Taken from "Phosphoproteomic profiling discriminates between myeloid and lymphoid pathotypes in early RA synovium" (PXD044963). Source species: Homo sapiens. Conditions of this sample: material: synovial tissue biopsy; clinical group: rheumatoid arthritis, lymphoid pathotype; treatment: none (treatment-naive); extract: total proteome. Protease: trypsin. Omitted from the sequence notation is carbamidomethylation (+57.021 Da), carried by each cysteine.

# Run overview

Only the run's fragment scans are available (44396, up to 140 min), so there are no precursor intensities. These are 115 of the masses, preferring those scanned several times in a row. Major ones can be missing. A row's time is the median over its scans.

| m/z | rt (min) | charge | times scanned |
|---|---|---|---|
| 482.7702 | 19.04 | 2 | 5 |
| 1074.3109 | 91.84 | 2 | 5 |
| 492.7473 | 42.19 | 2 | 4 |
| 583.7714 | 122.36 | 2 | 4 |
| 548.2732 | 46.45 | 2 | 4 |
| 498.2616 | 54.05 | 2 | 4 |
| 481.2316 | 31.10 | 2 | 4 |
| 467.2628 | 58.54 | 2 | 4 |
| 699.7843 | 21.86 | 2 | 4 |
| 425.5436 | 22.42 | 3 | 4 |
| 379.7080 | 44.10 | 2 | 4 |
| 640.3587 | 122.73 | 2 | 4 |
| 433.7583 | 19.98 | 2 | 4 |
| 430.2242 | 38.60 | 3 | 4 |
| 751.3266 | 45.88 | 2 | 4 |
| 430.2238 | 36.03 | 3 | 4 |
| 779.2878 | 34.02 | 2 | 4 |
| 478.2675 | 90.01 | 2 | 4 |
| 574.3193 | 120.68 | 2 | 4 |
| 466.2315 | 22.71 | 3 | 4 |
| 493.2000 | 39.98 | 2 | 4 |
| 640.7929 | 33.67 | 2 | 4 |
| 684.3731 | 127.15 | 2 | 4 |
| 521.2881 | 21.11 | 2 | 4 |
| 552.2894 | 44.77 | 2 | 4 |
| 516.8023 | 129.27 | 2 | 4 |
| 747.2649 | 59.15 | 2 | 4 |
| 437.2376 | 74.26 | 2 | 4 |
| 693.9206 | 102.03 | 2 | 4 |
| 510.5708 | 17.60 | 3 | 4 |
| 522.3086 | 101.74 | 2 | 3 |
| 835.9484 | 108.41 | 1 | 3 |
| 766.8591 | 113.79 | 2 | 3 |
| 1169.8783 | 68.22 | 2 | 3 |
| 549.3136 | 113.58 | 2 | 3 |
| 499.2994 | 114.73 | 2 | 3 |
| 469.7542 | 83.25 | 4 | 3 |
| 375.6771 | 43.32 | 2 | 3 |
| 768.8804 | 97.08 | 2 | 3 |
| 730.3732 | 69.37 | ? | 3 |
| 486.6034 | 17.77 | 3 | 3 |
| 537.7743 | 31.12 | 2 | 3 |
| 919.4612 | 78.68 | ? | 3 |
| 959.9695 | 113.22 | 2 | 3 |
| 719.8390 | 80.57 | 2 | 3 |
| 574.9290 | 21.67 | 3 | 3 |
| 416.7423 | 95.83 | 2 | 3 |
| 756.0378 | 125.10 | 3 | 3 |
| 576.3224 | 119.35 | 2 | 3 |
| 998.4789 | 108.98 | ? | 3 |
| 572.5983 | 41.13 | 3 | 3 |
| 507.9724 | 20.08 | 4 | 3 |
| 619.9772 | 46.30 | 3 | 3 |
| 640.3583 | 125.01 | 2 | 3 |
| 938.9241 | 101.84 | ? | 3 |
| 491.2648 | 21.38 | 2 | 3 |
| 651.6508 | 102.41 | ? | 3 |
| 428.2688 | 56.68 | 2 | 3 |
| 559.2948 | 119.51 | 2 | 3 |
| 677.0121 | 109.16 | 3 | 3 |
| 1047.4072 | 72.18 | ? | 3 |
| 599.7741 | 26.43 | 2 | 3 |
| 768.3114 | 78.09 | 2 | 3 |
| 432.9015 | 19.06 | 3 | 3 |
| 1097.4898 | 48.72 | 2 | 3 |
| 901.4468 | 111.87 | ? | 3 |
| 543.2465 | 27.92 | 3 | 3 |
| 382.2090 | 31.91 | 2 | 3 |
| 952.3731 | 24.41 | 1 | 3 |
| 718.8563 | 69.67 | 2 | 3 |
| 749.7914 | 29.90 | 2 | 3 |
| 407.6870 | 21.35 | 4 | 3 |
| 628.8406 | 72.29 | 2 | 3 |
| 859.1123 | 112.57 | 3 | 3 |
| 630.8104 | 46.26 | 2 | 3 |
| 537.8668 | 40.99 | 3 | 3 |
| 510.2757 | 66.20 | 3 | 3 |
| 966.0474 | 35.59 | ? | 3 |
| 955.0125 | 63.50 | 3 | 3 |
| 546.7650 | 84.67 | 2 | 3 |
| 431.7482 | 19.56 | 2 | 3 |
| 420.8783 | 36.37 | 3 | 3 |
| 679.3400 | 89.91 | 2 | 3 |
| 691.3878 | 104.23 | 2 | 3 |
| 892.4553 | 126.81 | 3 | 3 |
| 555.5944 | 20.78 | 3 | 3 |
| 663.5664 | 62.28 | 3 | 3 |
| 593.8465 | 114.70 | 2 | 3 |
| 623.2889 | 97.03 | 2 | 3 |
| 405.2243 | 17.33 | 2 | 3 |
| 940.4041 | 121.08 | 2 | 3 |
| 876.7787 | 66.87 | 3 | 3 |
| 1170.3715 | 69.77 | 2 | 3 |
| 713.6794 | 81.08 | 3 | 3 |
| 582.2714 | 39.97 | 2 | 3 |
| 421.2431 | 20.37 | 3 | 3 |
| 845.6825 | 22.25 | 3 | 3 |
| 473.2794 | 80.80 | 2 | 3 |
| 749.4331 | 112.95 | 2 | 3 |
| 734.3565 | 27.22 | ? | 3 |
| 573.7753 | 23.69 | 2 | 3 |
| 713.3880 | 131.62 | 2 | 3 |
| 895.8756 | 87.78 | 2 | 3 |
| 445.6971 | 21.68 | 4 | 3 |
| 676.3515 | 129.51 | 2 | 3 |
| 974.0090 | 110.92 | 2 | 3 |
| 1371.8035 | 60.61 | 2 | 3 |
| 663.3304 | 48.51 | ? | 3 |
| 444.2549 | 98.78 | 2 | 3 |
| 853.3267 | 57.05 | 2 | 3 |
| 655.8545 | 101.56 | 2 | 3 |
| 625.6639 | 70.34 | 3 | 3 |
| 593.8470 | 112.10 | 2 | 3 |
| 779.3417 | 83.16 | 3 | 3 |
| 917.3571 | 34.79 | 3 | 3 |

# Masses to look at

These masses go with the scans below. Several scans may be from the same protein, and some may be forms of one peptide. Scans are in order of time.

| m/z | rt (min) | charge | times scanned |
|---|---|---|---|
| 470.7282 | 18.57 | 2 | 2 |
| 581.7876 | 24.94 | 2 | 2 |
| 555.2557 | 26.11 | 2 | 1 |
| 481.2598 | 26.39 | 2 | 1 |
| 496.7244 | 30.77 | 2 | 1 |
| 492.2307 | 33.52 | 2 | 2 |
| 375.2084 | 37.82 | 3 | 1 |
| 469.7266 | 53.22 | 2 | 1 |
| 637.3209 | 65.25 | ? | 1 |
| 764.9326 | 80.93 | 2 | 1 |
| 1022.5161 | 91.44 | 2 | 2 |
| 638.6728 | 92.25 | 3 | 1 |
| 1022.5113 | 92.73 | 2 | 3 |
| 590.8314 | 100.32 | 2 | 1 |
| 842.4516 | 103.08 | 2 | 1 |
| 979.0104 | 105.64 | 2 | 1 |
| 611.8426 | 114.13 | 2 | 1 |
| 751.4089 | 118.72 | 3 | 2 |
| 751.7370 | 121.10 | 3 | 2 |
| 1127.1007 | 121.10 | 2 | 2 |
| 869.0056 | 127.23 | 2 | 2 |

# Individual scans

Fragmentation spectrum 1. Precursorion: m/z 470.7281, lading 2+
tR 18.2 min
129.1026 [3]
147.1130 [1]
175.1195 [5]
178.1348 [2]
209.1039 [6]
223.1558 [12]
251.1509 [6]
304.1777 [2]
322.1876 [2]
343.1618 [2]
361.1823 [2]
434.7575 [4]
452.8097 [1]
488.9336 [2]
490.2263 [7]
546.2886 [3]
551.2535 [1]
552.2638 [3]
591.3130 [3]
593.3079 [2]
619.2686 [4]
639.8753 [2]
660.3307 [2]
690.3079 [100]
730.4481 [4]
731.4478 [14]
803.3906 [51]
Assignments:
  175.1195 y1 +R
  361.1823 y3 +AD
  490.2263 y4 +E
  619.2686 y5 +E
  690.3079 y6 +A
  803.3906 y7 +I
  251.1509 b2 +HI
  322.1876 b3 +A
  304.1777 b3-H2O
  223.1558 a2
Peptide: HIAEEADR (prob. 0.99)

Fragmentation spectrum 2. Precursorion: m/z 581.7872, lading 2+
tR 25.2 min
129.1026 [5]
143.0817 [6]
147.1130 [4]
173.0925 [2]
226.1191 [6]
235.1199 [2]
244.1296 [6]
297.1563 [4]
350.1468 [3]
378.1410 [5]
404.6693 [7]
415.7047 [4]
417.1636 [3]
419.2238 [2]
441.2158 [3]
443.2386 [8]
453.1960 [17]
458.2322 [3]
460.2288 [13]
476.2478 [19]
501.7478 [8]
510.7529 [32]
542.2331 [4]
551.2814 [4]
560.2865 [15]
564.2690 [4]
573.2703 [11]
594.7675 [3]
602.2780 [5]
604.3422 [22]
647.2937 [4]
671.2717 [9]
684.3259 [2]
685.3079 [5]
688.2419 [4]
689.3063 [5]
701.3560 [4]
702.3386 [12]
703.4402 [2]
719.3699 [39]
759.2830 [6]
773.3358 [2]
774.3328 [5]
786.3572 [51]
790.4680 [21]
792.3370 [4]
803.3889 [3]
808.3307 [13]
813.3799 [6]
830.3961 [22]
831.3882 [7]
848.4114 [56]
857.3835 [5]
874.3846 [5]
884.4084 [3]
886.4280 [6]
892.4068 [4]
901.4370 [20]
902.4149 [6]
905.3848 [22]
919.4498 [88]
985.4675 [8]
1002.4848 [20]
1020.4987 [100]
Assignments:
  147.1130 y1 +K
  419.2238 y4 +TGN
  476.2478 y5 +G
  604.3422 y6 +K
  719.3699 y7 +D
  848.4114 y8 +E
  919.4498 y9 +A
  460.2288 y9++
  1020.4987 y10 +T
  510.7529 y10++
  143.0817 b1 +(+43.01)-V
  244.1296 b2 +T
  902.4149 b9
  129.1026 y1-H2O
  458.2322 y5-H2O
  701.3560 y7-H2O
  702.3386 y7-NH3
  830.3961 y8-H2O
  831.3882 y8-NH3
  415.7047 y8-H2O++
  901.4370 y9-H2O
  1002.4848 y10-H2O
  501.7478 y10-H2O++
  226.1191 b2-H2O
  297.1563 b3-H2O
  884.4084 b9-H2O
  573.2703 prec-NH3++
  173.0925 internal-TA
  417.1636 internal-TAED
Peptide: (+43.01)-VTAEDKGTGNK (prob. 0.70)

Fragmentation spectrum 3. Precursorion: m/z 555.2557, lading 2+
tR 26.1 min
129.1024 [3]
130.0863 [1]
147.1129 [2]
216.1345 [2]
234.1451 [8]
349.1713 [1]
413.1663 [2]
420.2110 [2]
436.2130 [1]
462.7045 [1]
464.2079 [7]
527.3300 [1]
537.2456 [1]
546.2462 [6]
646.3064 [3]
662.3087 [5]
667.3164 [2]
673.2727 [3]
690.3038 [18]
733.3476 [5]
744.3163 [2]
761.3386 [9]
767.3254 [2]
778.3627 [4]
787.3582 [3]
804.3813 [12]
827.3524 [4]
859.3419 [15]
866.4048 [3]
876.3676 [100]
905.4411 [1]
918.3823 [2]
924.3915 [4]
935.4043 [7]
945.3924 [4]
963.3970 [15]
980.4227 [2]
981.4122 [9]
Assignments:
  147.1129 y1 +K
  234.1451 y2 +S
  349.1713 y3 +D
  420.2110 y4 +A
  646.3064 y6 +PE
  464.2079 b3 +RFC
  690.3038 b5 +PE
  761.3386 b6 +A
  876.3676 b7 +D
  963.3970 b8 +S
  129.1024 y1-H2O
  130.0863 y1-NH3
  216.1345 y2-H2O
  673.2727 b5-NH3
  744.3163 b6-NH3
  859.3419 b7-NH3
  945.3924 b8-H2O
  436.2130 a3
  662.3087 a5
  733.3476 a6
  935.4043 a8
  546.2462 prec-H2O++
  413.1663 internal-PEAD
Peptide: RFCPEADSK (prob. 0.99)

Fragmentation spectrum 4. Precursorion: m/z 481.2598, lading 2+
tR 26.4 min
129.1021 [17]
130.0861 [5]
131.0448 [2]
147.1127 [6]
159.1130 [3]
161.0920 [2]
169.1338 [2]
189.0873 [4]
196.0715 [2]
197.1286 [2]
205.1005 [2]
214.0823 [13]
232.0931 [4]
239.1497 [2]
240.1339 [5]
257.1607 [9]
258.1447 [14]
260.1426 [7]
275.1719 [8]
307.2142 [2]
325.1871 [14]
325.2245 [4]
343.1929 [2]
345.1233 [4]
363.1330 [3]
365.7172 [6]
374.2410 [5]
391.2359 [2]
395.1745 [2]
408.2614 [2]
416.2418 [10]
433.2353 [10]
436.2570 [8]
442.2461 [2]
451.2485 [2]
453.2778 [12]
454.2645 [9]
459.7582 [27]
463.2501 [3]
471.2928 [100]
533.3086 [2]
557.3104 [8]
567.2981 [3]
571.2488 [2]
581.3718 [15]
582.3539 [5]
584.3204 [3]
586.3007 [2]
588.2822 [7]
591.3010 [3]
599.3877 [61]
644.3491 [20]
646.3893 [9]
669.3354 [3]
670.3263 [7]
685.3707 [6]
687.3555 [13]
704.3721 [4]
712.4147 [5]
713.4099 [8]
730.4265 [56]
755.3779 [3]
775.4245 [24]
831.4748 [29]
Assignments:
  147.1127 y1 +K
  275.1719 y2 +Q
  374.2410 y3 +V
  471.2928 y4 +P
  599.3877 y5 +K
  730.4265 y6 +M
  365.7172 y6++
  831.4748 y7 +T
  416.2418 y7++
  131.0448 b1 +(+43.01)-S
  232.0931 b2 +T
  363.1330 b3 +M
  588.2822 b5 +KP
  687.3555 b6 +V
  129.1021 y1-H2O
  130.0861 y1-NH3
  257.1607 y2-H2O
  258.1447 y2-NH3
  454.2645 y4-NH3
  214.0823 b2-H2O
  345.1233 b3-H2O
  571.2488 b5-NH3
  669.3354 b6-H2O
  670.3263 b6-NH3
  169.1338 internal-PV-CO
  197.1286 internal-PV
  260.1426 internal-MK
  325.1871 internal-PVQ
  325.2245 internal-KPV
Peptide: (+43.01)-STMKPVQK (prob. 0.90)

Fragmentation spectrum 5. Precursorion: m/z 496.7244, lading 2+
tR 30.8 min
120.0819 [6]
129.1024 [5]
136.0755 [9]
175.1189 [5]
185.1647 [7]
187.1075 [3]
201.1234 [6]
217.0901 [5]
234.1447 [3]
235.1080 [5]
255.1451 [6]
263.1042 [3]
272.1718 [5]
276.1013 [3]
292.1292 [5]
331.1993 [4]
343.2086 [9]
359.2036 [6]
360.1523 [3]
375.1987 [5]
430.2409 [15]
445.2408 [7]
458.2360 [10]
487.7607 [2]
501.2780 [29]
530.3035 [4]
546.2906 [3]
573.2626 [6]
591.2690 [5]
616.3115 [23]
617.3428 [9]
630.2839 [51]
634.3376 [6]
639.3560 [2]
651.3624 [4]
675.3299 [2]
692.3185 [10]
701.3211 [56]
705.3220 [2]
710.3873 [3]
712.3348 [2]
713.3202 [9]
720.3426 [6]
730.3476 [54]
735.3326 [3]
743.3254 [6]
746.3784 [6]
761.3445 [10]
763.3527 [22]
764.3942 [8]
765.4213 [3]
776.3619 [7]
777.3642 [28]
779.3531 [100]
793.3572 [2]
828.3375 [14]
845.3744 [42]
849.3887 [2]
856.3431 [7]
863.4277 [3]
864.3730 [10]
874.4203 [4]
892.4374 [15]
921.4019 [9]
Assignments:
  175.1189 y1 +R
  272.1718 y2 +P
  359.2036 y3 +S
  430.2409 y4 +A
  501.2780 y5 +A
  730.3476 y7 +ND
  845.3744 y8 +D
  263.1042 b2 +FD
  255.1451 y2-NH3
  712.3348 y7-H2O
  713.3202 y7-NH3
  235.1080 a2
  120.0819 imm. F
Peptide: FDNDAASPR (prob. 0.99)
Probably co-isolated: VISTTDAER, charge 2, m/z 496.26; its peaks: y3 375.1987, y5 591.2690, y6 692.3185, y7 779.3531, y8 892.4374

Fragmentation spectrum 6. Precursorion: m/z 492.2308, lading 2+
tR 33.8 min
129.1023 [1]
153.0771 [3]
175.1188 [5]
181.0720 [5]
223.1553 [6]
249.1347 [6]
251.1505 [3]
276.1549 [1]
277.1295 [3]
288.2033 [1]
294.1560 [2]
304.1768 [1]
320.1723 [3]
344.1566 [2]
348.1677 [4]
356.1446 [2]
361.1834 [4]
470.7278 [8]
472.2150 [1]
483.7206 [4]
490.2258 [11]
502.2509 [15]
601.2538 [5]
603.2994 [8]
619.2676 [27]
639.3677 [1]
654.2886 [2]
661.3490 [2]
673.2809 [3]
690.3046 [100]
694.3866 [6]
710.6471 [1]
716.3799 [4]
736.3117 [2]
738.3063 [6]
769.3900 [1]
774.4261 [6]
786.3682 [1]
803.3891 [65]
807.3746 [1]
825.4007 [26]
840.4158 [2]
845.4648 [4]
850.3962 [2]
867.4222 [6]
Relative to scan 1, the neutral mass is about 43.01 Da heavier. Recurring here: that scan's y1, y3, y4, y5, y6 and y7. Moved by the same mass: that scan's b2 to 294.1560.
Assignments:
  175.1188 y1 +R
  361.1834 y3 +AD
  490.2258 y4 +E
  619.2676 y5 +E
  690.3046 y6 +A
  803.3891 y7 +I
  181.0720 b1 +(+43.01)-H
  294.1560 b2 +I
  344.1566 y3-NH3
  472.2150 y4-H2O
  601.2538 y5-H2O
  673.2809 y6-NH3
  786.3682 y7-NH3
  153.0771 a1
  483.7206 prec-NH3++
Peptide: (+43.01)-HIAEEADR (prob. 0.90)

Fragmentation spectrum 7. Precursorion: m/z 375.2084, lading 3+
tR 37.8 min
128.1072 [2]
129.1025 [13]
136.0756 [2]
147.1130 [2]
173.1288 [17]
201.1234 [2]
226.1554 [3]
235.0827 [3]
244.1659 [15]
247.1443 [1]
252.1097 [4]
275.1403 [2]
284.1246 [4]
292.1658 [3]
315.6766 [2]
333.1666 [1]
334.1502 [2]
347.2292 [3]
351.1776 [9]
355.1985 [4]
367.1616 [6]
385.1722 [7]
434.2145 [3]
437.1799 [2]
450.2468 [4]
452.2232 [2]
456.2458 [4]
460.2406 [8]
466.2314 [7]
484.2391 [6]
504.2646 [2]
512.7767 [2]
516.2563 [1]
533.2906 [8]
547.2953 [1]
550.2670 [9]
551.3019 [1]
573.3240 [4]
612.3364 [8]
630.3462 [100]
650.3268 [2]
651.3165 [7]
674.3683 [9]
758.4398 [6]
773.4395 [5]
Assignments:
  147.1130 y1 +K
  244.1659 y2 +P
  460.2406 y4 +SQ(+0.98)
  573.3240 y5 +L
  674.3683 y6 +T
  773.4395 y7 +V
  512.7767 y9++ +NH
  351.1776 b3 +VNH
  450.2468 b4 +V
  129.1025 y1-H2O
  226.1554 y2-H2O
  355.1985 y3-H2O
  504.2646 y9-NH3++
  333.1666 b3-H2O
  334.1502 b3-NH3
  452.2232 internal-NHVT
Peptide: VNHVTLSQ(+0.98)PK (prob. 0.98)

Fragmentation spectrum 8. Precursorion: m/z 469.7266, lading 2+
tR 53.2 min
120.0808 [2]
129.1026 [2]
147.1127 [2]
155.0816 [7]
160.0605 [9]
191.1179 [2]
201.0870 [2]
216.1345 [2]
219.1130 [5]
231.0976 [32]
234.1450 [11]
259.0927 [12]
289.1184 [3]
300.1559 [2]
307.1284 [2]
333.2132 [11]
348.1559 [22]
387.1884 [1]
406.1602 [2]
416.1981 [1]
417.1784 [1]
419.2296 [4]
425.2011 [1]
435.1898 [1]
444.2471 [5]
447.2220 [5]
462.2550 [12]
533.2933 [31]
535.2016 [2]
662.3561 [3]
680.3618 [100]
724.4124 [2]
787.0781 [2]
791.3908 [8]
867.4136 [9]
Assignments:
  147.1127 y1 +K
  234.1450 y2 +S
  462.2550 y4 +DI
  533.2933 y5 +A
  680.3618 y6 +F
  259.0927 b2 +EE
  406.1602 b3 +F
  129.1026 y1-H2O
  216.1345 y2-H2O
  444.2471 y4-H2O
  662.3561 y6-H2O
  791.3908 y7-H2O
  231.0976 a2
  191.1179 internal-FA-CO
  219.1130 internal-FA
  300.1559 internal-ADI
  348.1559 internal-EFA
  387.1884 internal-ADIS
  447.2220 internal-FADI
  120.0808 imm. F
Peptide: EEFADISK (prob. 0.99)

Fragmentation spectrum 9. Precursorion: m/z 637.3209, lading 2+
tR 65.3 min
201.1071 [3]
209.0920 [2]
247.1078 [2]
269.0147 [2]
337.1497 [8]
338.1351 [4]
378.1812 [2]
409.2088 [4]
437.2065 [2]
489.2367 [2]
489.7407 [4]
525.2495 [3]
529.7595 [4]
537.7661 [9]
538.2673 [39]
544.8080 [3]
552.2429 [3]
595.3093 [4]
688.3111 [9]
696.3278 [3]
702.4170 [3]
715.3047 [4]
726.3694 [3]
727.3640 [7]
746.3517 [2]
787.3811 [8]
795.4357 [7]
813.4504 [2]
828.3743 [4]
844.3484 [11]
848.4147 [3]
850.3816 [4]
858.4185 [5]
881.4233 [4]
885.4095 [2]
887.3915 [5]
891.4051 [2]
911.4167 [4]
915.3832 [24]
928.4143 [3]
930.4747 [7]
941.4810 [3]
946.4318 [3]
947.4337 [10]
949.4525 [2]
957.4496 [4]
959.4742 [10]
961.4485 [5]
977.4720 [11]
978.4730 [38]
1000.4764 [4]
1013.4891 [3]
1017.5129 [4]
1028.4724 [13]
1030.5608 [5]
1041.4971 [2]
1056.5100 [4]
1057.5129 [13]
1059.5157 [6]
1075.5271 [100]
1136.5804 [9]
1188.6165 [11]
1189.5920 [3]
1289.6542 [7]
Assignments:
  1136.5804 y10
  437.2065 b4
  552.2429 b5 +D
  715.3047 b6 +Y
  844.3484 b7 +E
  915.3832 b8 +A
  1028.4724 b9 +I
  887.3915 a8
  1000.4764 a9
Peptide: HGEIDYEAIVK (prob. 0.90)

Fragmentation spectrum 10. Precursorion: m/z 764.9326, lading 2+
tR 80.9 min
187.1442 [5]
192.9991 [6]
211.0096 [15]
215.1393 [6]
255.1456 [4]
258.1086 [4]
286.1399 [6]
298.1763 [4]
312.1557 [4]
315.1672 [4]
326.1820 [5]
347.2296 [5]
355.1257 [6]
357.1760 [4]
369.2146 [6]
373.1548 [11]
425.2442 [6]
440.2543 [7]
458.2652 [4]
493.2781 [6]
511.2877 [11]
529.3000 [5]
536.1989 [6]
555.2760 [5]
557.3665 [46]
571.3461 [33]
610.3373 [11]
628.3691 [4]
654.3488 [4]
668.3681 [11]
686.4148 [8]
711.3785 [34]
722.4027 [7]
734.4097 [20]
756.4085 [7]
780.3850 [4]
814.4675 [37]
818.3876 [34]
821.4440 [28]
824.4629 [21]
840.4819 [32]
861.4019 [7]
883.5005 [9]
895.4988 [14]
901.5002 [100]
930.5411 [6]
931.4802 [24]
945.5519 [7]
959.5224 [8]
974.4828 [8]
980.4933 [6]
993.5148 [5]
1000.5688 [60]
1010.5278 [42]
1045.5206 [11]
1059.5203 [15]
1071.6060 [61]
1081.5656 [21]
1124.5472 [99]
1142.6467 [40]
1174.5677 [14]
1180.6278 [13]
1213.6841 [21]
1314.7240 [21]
Assignments:
  347.2296 y3 +LSK
  557.3665 y5 +PI
  686.4148 y6 +Q(+0.98)
  814.4675 y8 +GA
  901.5002 y9 +S
  1000.5688 y10 +V
  1071.6060 y11 +A
  1142.6467 y12 +A
  1213.6841 y13 +A
  1314.7240 y14 +T
  215.1393 b2 +TL
  458.2652 b5 +TAA
  529.3000 b6 +A
  628.3691 b7 +V
  298.1763 b3-H2O
  369.2146 b4-H2O
  440.2543 b5-H2O
  511.2877 b6-H2O
  187.1442 a2
  258.1086 internal-GAQ(+0.98)
  315.1672 internal-TAAA
Peptide: TLTAAAVSGAQ(+0.98)PILSK (prob. 0.99)

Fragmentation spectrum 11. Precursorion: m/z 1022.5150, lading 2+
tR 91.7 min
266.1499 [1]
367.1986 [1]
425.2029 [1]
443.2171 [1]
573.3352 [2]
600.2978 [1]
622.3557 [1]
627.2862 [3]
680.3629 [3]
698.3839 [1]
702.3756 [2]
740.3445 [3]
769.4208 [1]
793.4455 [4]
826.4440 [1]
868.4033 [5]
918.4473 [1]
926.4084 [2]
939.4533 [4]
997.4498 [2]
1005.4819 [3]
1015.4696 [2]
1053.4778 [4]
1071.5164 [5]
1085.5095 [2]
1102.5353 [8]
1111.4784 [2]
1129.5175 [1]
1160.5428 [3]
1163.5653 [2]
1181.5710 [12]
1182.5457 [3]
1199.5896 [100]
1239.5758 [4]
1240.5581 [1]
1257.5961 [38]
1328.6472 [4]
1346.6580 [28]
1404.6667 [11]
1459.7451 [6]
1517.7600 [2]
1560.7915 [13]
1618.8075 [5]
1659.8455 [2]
Assignments:
  573.3352 y5
  702.3756 y6 +E
  918.4473 y8 +SE
  1005.4819 y9 +S
  1102.5353 y10 +P
  1199.5896 y11 +P
  600.2978 y11++
  1346.6580 y12 +F
  1459.7451 y13 +L
  1560.7915 y14 +T
  1659.8455 y15 +V
  1085.5095 y10-NH3
  1181.5710 y11-H2O
  1328.6472 y12-H2O
  680.3629 b7-H2O
Peptide: AN(+0.98)PTVTLFPPSSEELQANK (prob. 0.95)

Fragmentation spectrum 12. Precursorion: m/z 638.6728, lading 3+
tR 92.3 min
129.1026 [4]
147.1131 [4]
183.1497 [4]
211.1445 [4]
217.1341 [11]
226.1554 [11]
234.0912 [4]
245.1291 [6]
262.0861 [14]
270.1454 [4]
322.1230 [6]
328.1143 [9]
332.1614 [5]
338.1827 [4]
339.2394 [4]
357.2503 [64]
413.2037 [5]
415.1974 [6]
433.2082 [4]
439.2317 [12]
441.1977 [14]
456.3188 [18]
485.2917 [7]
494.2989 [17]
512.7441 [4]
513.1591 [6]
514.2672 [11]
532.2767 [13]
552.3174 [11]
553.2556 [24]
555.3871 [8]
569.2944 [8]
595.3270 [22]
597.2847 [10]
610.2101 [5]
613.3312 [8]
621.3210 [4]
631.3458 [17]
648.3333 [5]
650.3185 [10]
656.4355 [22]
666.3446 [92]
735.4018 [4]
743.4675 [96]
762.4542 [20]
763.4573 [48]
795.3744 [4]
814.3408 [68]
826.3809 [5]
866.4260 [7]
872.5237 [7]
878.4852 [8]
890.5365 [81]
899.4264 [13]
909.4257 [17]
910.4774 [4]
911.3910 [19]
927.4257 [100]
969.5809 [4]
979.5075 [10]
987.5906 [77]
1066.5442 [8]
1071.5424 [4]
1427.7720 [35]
Assignments:
  147.1131 y1 +K
  357.2503 y3 +PL
  456.3188 y4 +V
  555.3871 y5 +V
  656.4355 y6 +T
  743.4675 y7 +S
  890.5365 y8 +F
  987.5906 y9 +P
  494.2989 y9++
  1427.7720 y13
  262.0861 b2 +TC
  814.3408 b7
  927.4257 b8 +L
  512.7441 b9++ +P
  129.1026 y1-H2O
  339.2394 y3-H2O
  872.5237 y8-H2O
  969.5809 y9-H2O
  485.2917 y9-H2O++
  234.0912 a2
  899.4264 a8
  183.1497 internal-LP-CO
  211.1445 internal-LP
  217.1341 internal-PF-CO
  226.1554 internal-PK
  245.1291 internal-PF
  328.1143 internal-PDD
  332.1614 internal-PFS
  433.2082 internal-PFST
  441.1977 internal-PDDL
  532.2767 internal-PFSTV
  631.3458 internal-PFSTVV
  666.3446 internal-PKPDDL
Peptide: TCPKPDDLPFSTVVPLK (prob. 0.99)

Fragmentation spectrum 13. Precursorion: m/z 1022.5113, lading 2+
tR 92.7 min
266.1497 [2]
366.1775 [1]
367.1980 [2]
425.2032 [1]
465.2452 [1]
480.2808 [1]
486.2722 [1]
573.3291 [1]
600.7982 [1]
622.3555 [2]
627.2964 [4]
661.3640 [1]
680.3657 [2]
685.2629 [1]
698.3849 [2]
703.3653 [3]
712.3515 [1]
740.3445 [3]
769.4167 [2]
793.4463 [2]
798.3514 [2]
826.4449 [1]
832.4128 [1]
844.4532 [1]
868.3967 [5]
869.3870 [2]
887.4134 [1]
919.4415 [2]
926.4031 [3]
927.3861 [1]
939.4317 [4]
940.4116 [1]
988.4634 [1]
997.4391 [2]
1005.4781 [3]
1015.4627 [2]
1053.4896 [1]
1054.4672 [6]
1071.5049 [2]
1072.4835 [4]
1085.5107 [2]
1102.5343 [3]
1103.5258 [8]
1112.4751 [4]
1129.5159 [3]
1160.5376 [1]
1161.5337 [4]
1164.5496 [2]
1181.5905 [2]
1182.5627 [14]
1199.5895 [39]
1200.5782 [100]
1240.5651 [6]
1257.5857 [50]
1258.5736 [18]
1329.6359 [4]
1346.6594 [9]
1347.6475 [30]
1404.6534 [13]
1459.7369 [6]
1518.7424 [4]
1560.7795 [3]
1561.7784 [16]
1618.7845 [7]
Assignments:
  703.3653 y6
  832.4128 y7 +E
  919.4415 y8 +S
  1103.5258 y10 +PS
  1200.5782 y11 +P
  600.7982 y11++
  1347.6475 y12 +F
  1561.7784 y14 +TL
  844.4532 b8
  988.4634 y9-H2O
  1085.5107 y10-H2O
  1182.5627 y11-H2O
  1329.6359 y12-H2O
  366.1775 b4-H2O
  465.2452 b5-H2O
  680.3657 b7-NH3
  826.4449 b8-H2O
Peptide: ANPTVTLFPPSSEELQ(+0.98)ANK (prob. 0.45); alternatively ANPTVTLFPPSSEELQAN(+0.98)K (prob. 0.35)

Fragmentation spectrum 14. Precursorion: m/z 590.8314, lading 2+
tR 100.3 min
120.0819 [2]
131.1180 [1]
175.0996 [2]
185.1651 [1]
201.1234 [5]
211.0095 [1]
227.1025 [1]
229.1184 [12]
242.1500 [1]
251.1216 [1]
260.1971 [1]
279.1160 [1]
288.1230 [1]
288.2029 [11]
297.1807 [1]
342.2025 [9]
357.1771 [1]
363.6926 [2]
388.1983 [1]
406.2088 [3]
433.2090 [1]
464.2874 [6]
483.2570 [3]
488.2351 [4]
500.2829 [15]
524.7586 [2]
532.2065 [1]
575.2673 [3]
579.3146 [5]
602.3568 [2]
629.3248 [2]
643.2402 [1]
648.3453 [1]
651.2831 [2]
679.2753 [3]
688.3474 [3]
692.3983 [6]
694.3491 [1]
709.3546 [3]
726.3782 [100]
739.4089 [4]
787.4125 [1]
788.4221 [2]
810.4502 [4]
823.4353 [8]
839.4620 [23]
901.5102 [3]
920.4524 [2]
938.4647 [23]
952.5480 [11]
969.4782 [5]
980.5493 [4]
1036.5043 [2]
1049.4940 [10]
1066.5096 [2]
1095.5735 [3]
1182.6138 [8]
Assignments:
  288.2029 y2 +LR
  500.2829 y4 +PD
  629.3248 y5 +Q(+0.98)
  726.3782 y6 +P
  363.6926 y6++
  839.4620 y7 +L
  952.5480 y8 +L
  229.1184 b2 +DL
  342.2025 b3 +L
  483.2570 y4-NH3
  709.3546 y6-NH3
  201.1234 a2
  227.1025 internal-PQ(+0.98)
Peptide: DLLLPQ(+0.98)PDLR (prob. 0.99)

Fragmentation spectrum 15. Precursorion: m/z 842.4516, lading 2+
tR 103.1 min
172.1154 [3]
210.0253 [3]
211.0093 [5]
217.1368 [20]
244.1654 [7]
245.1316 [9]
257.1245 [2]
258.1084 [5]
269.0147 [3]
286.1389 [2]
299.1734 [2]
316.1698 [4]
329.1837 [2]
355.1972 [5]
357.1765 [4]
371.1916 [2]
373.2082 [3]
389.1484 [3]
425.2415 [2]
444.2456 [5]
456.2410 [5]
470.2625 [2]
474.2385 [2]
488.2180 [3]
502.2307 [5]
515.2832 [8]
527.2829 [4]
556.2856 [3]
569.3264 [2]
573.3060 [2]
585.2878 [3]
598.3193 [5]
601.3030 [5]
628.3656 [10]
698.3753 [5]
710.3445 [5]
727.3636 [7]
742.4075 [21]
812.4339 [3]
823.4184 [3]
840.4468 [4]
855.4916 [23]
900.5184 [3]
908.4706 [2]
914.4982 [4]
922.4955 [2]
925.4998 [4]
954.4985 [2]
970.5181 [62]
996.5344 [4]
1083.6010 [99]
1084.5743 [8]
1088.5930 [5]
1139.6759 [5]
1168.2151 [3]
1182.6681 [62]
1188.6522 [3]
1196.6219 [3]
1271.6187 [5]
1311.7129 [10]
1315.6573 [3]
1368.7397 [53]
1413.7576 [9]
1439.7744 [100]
Assignments:
  244.1654 y2 +PK
  373.2082 y3 +E
  444.2456 y4 +A
  515.2832 y5 +A
  628.3656 y6 +L
  742.4075 y7 +N
  855.4916 y8 +I
  970.5181 y9 +D
  1083.6010 y10 +L
  1182.6681 y11 +V
  1368.7397 y13 +GQ(+0.98)
  1439.7744 y14 +A
  245.1316 b2 +MI
  316.1698 b3 +A
  502.2307 b5 +GQ(+0.98)
  601.3030 b6 +V
  1311.7129 b13
  355.1972 y3-H2O
  217.1368 a2
  474.2385 a5
  573.3060 a6
  258.1084 internal-AGQ(+0.98)
  286.1389 internal-GQ(+0.98)V
  299.1734 internal-NLA
  357.1765 internal-AGQ(+0.98)V
  371.1916 internal-IAGQ(+0.98)
Peptide: MIAGQ(+0.98)VLDINLAAEPK (prob. 0.99)

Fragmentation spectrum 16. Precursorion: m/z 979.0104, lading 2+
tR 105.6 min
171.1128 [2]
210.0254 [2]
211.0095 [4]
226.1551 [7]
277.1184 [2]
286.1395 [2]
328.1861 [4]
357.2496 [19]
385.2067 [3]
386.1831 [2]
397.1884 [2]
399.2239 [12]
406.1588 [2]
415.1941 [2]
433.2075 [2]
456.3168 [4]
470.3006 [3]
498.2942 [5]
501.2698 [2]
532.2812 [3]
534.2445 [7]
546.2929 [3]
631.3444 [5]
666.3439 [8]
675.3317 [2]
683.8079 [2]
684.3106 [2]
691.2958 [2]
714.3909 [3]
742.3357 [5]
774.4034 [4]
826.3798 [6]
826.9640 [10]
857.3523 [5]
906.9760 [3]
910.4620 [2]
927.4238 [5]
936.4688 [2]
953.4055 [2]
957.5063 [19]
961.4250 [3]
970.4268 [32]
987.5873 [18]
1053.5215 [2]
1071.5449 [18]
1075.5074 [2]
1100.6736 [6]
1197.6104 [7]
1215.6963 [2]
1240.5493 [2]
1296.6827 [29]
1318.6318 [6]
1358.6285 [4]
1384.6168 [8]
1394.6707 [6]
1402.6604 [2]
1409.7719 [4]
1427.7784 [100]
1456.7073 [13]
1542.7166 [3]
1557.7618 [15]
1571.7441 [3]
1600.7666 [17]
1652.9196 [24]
Against scan 12, this peptide measures about 43.01 Da heavier. The peaks in common include scan 12's y3, y4, y9 and y13. Moved by the same mass, divided by the ion's charge: that scan's b7 to 857.3523, b8 to 970.4268, b9++ to 534.2445.
Assignments:
  357.2496 y3 +PLK
  456.3168 y4 +V
  987.5873 y9
  1100.6736 y10 +L
  1215.6963 y11 +D
  1427.7784 y13 +PD
  714.3909 y13++
  1652.9196 y15 +PK
  826.9640 y15++
  906.9760 y16++ +C
  857.3523 b7
  970.4268 b8 +L
  534.2445 b9++ +P
  1600.7666 b14
  1409.7719 y13-H2O
  953.4055 b8-NH3
  1384.6168 b12-H2O
  226.1551 internal-PK
  386.1831 internal-CPK
  433.2075 internal-PFST
  631.3444 internal-PFSTVV
  666.3439 internal-PKPDDL
Peptide: (+43.01)-TCPKPDDLPFSTVVPLK (prob. 0.85)

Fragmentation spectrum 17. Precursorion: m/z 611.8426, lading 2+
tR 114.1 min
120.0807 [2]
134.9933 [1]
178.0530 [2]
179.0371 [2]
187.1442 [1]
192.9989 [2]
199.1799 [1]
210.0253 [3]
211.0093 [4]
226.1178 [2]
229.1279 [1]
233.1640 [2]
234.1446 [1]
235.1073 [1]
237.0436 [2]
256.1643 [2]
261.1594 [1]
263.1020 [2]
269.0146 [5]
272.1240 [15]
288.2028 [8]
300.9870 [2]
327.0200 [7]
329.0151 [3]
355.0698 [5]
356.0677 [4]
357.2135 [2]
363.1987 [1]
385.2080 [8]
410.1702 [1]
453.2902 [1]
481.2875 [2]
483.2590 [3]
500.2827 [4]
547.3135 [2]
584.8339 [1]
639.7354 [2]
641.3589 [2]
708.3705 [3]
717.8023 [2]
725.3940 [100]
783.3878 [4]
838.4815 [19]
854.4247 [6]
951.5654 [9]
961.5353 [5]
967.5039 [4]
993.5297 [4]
Assignments:
  288.2028 y2 +LR
  500.2827 y4 +PD
  725.3940 y6 +PQ
  363.1987 y6++
  838.4815 y7 +L
  951.5654 y8 +L
  272.1240 b2 +(+43.01)-DL
  385.2080 b3 +L
  483.2590 y4-NH3
  708.3705 y6-NH3
  357.2135 a3
  226.1178 internal-PQ
Peptide: (+43.01)-DLLLPQPDLR (prob. 0.85)

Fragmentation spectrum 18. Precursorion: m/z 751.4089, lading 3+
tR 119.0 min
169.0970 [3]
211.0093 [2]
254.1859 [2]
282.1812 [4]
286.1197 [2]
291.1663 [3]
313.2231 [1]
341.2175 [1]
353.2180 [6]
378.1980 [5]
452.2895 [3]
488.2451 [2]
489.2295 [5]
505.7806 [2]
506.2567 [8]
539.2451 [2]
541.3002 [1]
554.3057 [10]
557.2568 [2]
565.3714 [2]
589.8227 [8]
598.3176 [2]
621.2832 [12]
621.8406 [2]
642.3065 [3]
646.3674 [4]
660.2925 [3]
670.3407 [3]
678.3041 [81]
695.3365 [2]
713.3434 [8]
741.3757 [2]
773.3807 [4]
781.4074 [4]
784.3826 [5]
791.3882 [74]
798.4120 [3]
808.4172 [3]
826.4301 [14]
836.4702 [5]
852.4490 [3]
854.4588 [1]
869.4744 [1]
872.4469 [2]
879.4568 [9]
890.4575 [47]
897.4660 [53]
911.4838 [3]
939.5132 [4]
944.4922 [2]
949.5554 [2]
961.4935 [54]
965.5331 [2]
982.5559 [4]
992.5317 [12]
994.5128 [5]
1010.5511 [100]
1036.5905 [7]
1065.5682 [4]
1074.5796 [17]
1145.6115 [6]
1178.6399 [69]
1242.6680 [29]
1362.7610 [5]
Assignments:
  291.1663 y3 +SGK
  378.1980 y4 +S
  506.2567 y5 +Q
  621.2832 y6 +D
  678.3041 y7 +G
  791.3882 y8 +I
  890.4575 y9 +V
  961.4935 y10 +A
  1074.5796 y11 +I
  1145.6115 y12 +A
  1242.6680 y13 +P
  621.8406 y13++
  341.2175 b4
  598.3176 b6 +EQ
  713.3434 b7 +D
  826.4301 b8 +L
  897.4660 b9 +A
  1010.5511 b10 +L
  1178.6399 b12 +PA
  1362.7610 b14 +IA
  488.2451 y5-H2O
  489.2295 y5-NH3
  660.2925 y7-H2O
  773.3807 y8-H2O
  872.4469 y9-H2O
  695.3365 b7-H2O
  808.4172 b8-H2O
  879.4568 b9-H2O
  992.5317 b10-H2O
  313.2231 a4
  869.4744 a9
  982.5559 a10
  169.0970 internal-PA
  282.1812 internal-ALP
  353.2180 internal-ALPA
  452.2895 internal-PAIAV
  565.3714 internal-PAIAVI
Peptide: ALGVEQDLALPAIAVIGDQSSGK (prob. 0.99)

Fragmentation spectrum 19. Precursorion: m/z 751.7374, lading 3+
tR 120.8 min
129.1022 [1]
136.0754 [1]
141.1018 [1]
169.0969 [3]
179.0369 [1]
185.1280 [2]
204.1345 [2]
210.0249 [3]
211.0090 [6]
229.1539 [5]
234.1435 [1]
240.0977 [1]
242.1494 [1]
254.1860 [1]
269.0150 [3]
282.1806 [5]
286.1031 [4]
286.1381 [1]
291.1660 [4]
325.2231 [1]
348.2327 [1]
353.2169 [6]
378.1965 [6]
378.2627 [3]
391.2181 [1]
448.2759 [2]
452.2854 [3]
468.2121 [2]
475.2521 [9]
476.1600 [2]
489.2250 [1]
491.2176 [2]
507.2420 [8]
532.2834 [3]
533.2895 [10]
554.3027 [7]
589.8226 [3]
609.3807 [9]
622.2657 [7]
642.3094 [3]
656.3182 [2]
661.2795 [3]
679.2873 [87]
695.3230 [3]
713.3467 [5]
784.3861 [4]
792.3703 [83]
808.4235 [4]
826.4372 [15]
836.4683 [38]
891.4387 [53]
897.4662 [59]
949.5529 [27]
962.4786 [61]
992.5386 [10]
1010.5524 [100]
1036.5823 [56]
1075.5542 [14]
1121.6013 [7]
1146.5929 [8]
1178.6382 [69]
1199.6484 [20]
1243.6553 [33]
Relative to scan 18, the neutral mass is about 0.99 Da heavier. Shared peaks include scan 18's b7, b8, b9, b10, b12, y3 and y4. Moved by the same mass: scan 18's y5 to 507.2420, y6 to 622.2657, y7 to 679.2873, y8 to 792.3703, y9 to 891.4387.
Assignments:
  204.1345 y2 +GK
  291.1660 y3 +S
  378.1965 y4 +S
  507.2420 y5 +Q(+0.98)
  622.2657 y6 +D
  679.2873 y7 +G
  792.3703 y8 +I
  891.4387 y9 +V
  962.4786 y10 +A
  1075.5542 y11 +I
  1146.5929 y12 +A
  1243.6553 y13 +P
  185.1280 b2 +AL
  242.1494 b3 +G
  713.3467 b7
  826.4372 b8 +L
  897.4662 b9 +A
  1010.5524 b10 +L
  1178.6382 b12 +PA
  129.1022 y1-H2O
  489.2250 y5-H2O
  661.2795 y7-H2O
  808.4235 b8-H2O
  992.5386 b10-H2O
  141.1018 internal-PA-CO
  169.0969 internal-PA
  282.1806 internal-ALP
  286.1381 internal-GVE
  353.2169 internal-ALPA
  452.2854 internal-PAIAV
Peptide: ALGVEQDLALPAIAVIGDQ(+0.98)SSGK (prob. 0.99)

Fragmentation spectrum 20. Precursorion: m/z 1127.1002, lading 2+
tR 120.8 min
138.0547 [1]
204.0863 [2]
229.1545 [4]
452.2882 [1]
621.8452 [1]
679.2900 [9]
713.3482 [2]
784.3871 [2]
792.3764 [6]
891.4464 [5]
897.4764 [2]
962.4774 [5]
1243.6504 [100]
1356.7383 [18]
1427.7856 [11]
The same neutral mass as scan 19, at another charge and at about the same time. The peaks in common include scan 19's b7, b9, y7, y8, y9, y10 and y13.
Assignments:
  679.2900 y7
  792.3764 y8 +I
  891.4464 y9 +V
  962.4774 y10 +A
  1243.6504 y13 +PAI
  1356.7383 y14 +L
  1427.7856 y15 +A
  713.3482 b7
  897.4764 b9 +LA
  452.2882 internal-PAIAV
Peptide: ALGVEQDLALPAIAVIGDQ(+0.98)SSGK (prob. 0.80)

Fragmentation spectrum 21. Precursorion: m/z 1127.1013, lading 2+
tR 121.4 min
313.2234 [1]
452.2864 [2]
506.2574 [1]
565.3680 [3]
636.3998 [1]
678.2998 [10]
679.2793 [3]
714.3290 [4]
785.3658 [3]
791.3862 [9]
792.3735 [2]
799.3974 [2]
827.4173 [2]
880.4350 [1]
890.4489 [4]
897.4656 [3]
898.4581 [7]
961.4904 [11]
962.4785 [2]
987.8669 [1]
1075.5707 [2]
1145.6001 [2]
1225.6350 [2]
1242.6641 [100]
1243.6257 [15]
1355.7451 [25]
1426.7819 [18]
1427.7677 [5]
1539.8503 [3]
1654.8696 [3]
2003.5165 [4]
Compared with scan 18, this peptide measures about 0.98 Da heavier. The peaks in common include scan 18's y5, y7, y8, y9, y10, y12 and y13. Moved by the same mass: that scan's b7 to 714.3290, b8 to 827.4173, b9 to 898.4581.
Assignments:
  506.2574 y5
  678.2998 y7 +GD
  791.3862 y8 +I
  890.4489 y9 +V
  961.4904 y10 +A
  1145.6001 y12 +AI
  1242.6641 y13 +P
  1355.7451 y14 +L
  1426.7819 y15 +A
  1539.8503 y16 +L
  1654.8696 y17 +D
  714.3290 b7
  827.4173 b8 +L
  898.4581 b9 +A
  1225.6350 y13-NH3
  880.4350 b9-H2O
  452.2864 internal-PAIAV
  565.3680 internal-PAIAVI
Peptide: ALGVEQ(+0.98)DLALPAIAVIGDQSSGK (prob. 0.85)

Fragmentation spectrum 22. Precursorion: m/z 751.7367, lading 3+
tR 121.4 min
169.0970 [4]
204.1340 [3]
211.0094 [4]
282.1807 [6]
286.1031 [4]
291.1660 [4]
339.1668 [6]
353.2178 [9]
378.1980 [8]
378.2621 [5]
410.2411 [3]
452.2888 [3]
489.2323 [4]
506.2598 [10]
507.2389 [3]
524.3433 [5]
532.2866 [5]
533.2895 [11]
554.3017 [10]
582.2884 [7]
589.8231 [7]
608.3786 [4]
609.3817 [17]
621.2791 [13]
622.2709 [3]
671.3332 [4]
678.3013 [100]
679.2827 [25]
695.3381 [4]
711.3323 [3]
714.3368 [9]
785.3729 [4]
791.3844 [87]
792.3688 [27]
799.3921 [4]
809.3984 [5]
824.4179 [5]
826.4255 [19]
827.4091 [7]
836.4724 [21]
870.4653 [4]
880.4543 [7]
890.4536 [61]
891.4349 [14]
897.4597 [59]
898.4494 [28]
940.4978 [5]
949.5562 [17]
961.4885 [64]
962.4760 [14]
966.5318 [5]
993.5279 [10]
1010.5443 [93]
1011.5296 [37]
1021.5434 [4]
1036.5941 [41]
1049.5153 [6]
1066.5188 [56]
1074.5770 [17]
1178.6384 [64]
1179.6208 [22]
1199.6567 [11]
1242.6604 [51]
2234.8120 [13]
The same neutral mass as scan 21, at another charge and at about the same time. Recurring here: that scan's b8, b9, y5, y7, y8, y9, y10 and y13.
Assignments:
  204.1340 y2 +GK
  291.1660 y3 +S
  378.1980 y4 +S
  506.2598 y5 +Q
  621.2791 y6 +D
  678.3013 y7 +G
  791.3844 y8 +I
  890.4536 y9 +V
  961.4885 y10 +A
  1074.5770 y11 +I
  1242.6604 y13 +PA
  714.3368 b7
  827.4091 b8 +L
  898.4494 b9 +A
  1011.5296 b10 +L
  1179.6208 b12 +PA
  489.2323 y5-NH3
  809.3984 b8-H2O
  993.5279 b10-H2O
  169.0970 internal-PA
  282.1807 internal-ALP
  353.2178 internal-ALPA
Peptide: ALGVEQ(+0.98)DLALPAIAVIGDQSSGK (prob. 0.85)

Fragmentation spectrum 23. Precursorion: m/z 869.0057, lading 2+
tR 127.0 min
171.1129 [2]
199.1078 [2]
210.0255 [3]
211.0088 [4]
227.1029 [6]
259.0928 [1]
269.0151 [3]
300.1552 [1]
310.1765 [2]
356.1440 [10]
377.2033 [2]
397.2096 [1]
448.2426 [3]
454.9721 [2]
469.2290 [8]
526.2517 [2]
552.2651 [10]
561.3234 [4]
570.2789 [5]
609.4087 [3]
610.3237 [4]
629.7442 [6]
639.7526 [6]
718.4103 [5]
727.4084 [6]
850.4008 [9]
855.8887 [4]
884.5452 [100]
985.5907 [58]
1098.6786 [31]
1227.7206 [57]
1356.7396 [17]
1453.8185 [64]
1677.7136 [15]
Assignments:
  377.2033 y3 +TQ(+0.98)K
  448.2426 y4 +A
  561.3234 y5 +L
  884.5452 y8 +PLI
  985.5907 y9 +T
  1098.6786 y10 +L
  1227.7206 y11 +E
  1453.8185 y13 +PE
  727.4084 y13++
  171.1129 b2 +GL
  718.4103 y13-H2O++
  199.1078 internal-TP
  227.1029 internal-PE
  259.0928 internal-EE
  356.1440 internal-PEE
  469.2290 internal-LPEE
  570.2789 internal-PEELT
Peptide: GLLPEELTPLILATQ(+0.98)K (prob. 0.95)

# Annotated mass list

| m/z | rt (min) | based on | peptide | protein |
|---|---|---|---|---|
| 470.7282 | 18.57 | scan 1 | HIAEEADR | TPM4 (or a close relative) |
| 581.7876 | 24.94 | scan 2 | (+43.01)-VTAEDKGTGNK (uncertain) | HSPA5, if the peptide is right |
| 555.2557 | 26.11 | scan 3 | RFCPEADSK | GLG1 |
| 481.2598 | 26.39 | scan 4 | (+43.01)-STMKPVQK | HSPA5 |
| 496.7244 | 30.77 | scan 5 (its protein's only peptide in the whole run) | FDNDAASPR | HLA-E (rests on one peptide) |
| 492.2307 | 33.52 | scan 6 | (+43.01)-HIAEEADR | TPM4 (or a close relative) |
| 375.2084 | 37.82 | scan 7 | VNHVTLSQ(+0.98)PK | B2M |
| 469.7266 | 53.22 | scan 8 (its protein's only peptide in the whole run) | EEFADISK | CHD5 (or a close relative) (rests on one peptide) |
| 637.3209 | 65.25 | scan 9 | HGEIDYEAIVK | PSMC6 |
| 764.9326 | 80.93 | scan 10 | TLTAAAVSGAQ(+0.98)PILSK | PLIN3 |
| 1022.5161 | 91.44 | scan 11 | AN(+0.98)PTVTLFPPSSEELQANK | Immunoglobulin lambda-1 light chain (P0DOX8) (or a close relative) |
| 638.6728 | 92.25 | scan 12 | TCPKPDDLPFSTVVPLK | APOH |
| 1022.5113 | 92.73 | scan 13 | ANPTVTLFPPSSEELQ(+0.98)ANK (only a guess) | Immunoglobulin lambda-1 light chain (P0DOX8) (or a close relative), if the peptide is right |
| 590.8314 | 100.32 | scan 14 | DLLLPQ(+0.98)PDLR | LRG1 |
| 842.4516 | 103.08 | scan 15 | MIAGQ(+0.98)VLDINLAAEPK | HNRNPC |
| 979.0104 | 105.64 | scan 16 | (+43.01)-TCPKPDDLPFSTVVPLK | APOH |
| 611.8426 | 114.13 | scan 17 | (+43.01)-DLLLPQPDLR | LRG1 |
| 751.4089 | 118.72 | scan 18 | ALGVEQDLALPAIAVIGDQSSGK | MX1 (or a close relative) |
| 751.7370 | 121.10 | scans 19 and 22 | ALGVEQDLALPAIAVIGDQ(+0.98)SSGK | MX1 (or a close relative) |
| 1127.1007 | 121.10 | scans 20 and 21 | ALGVEQ(+0.98)DLALPAIAVIGDQSSGK | MX1 (or a close relative) |
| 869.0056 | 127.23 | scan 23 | GLLPEELTPLILATQ(+0.98)K | ETFA |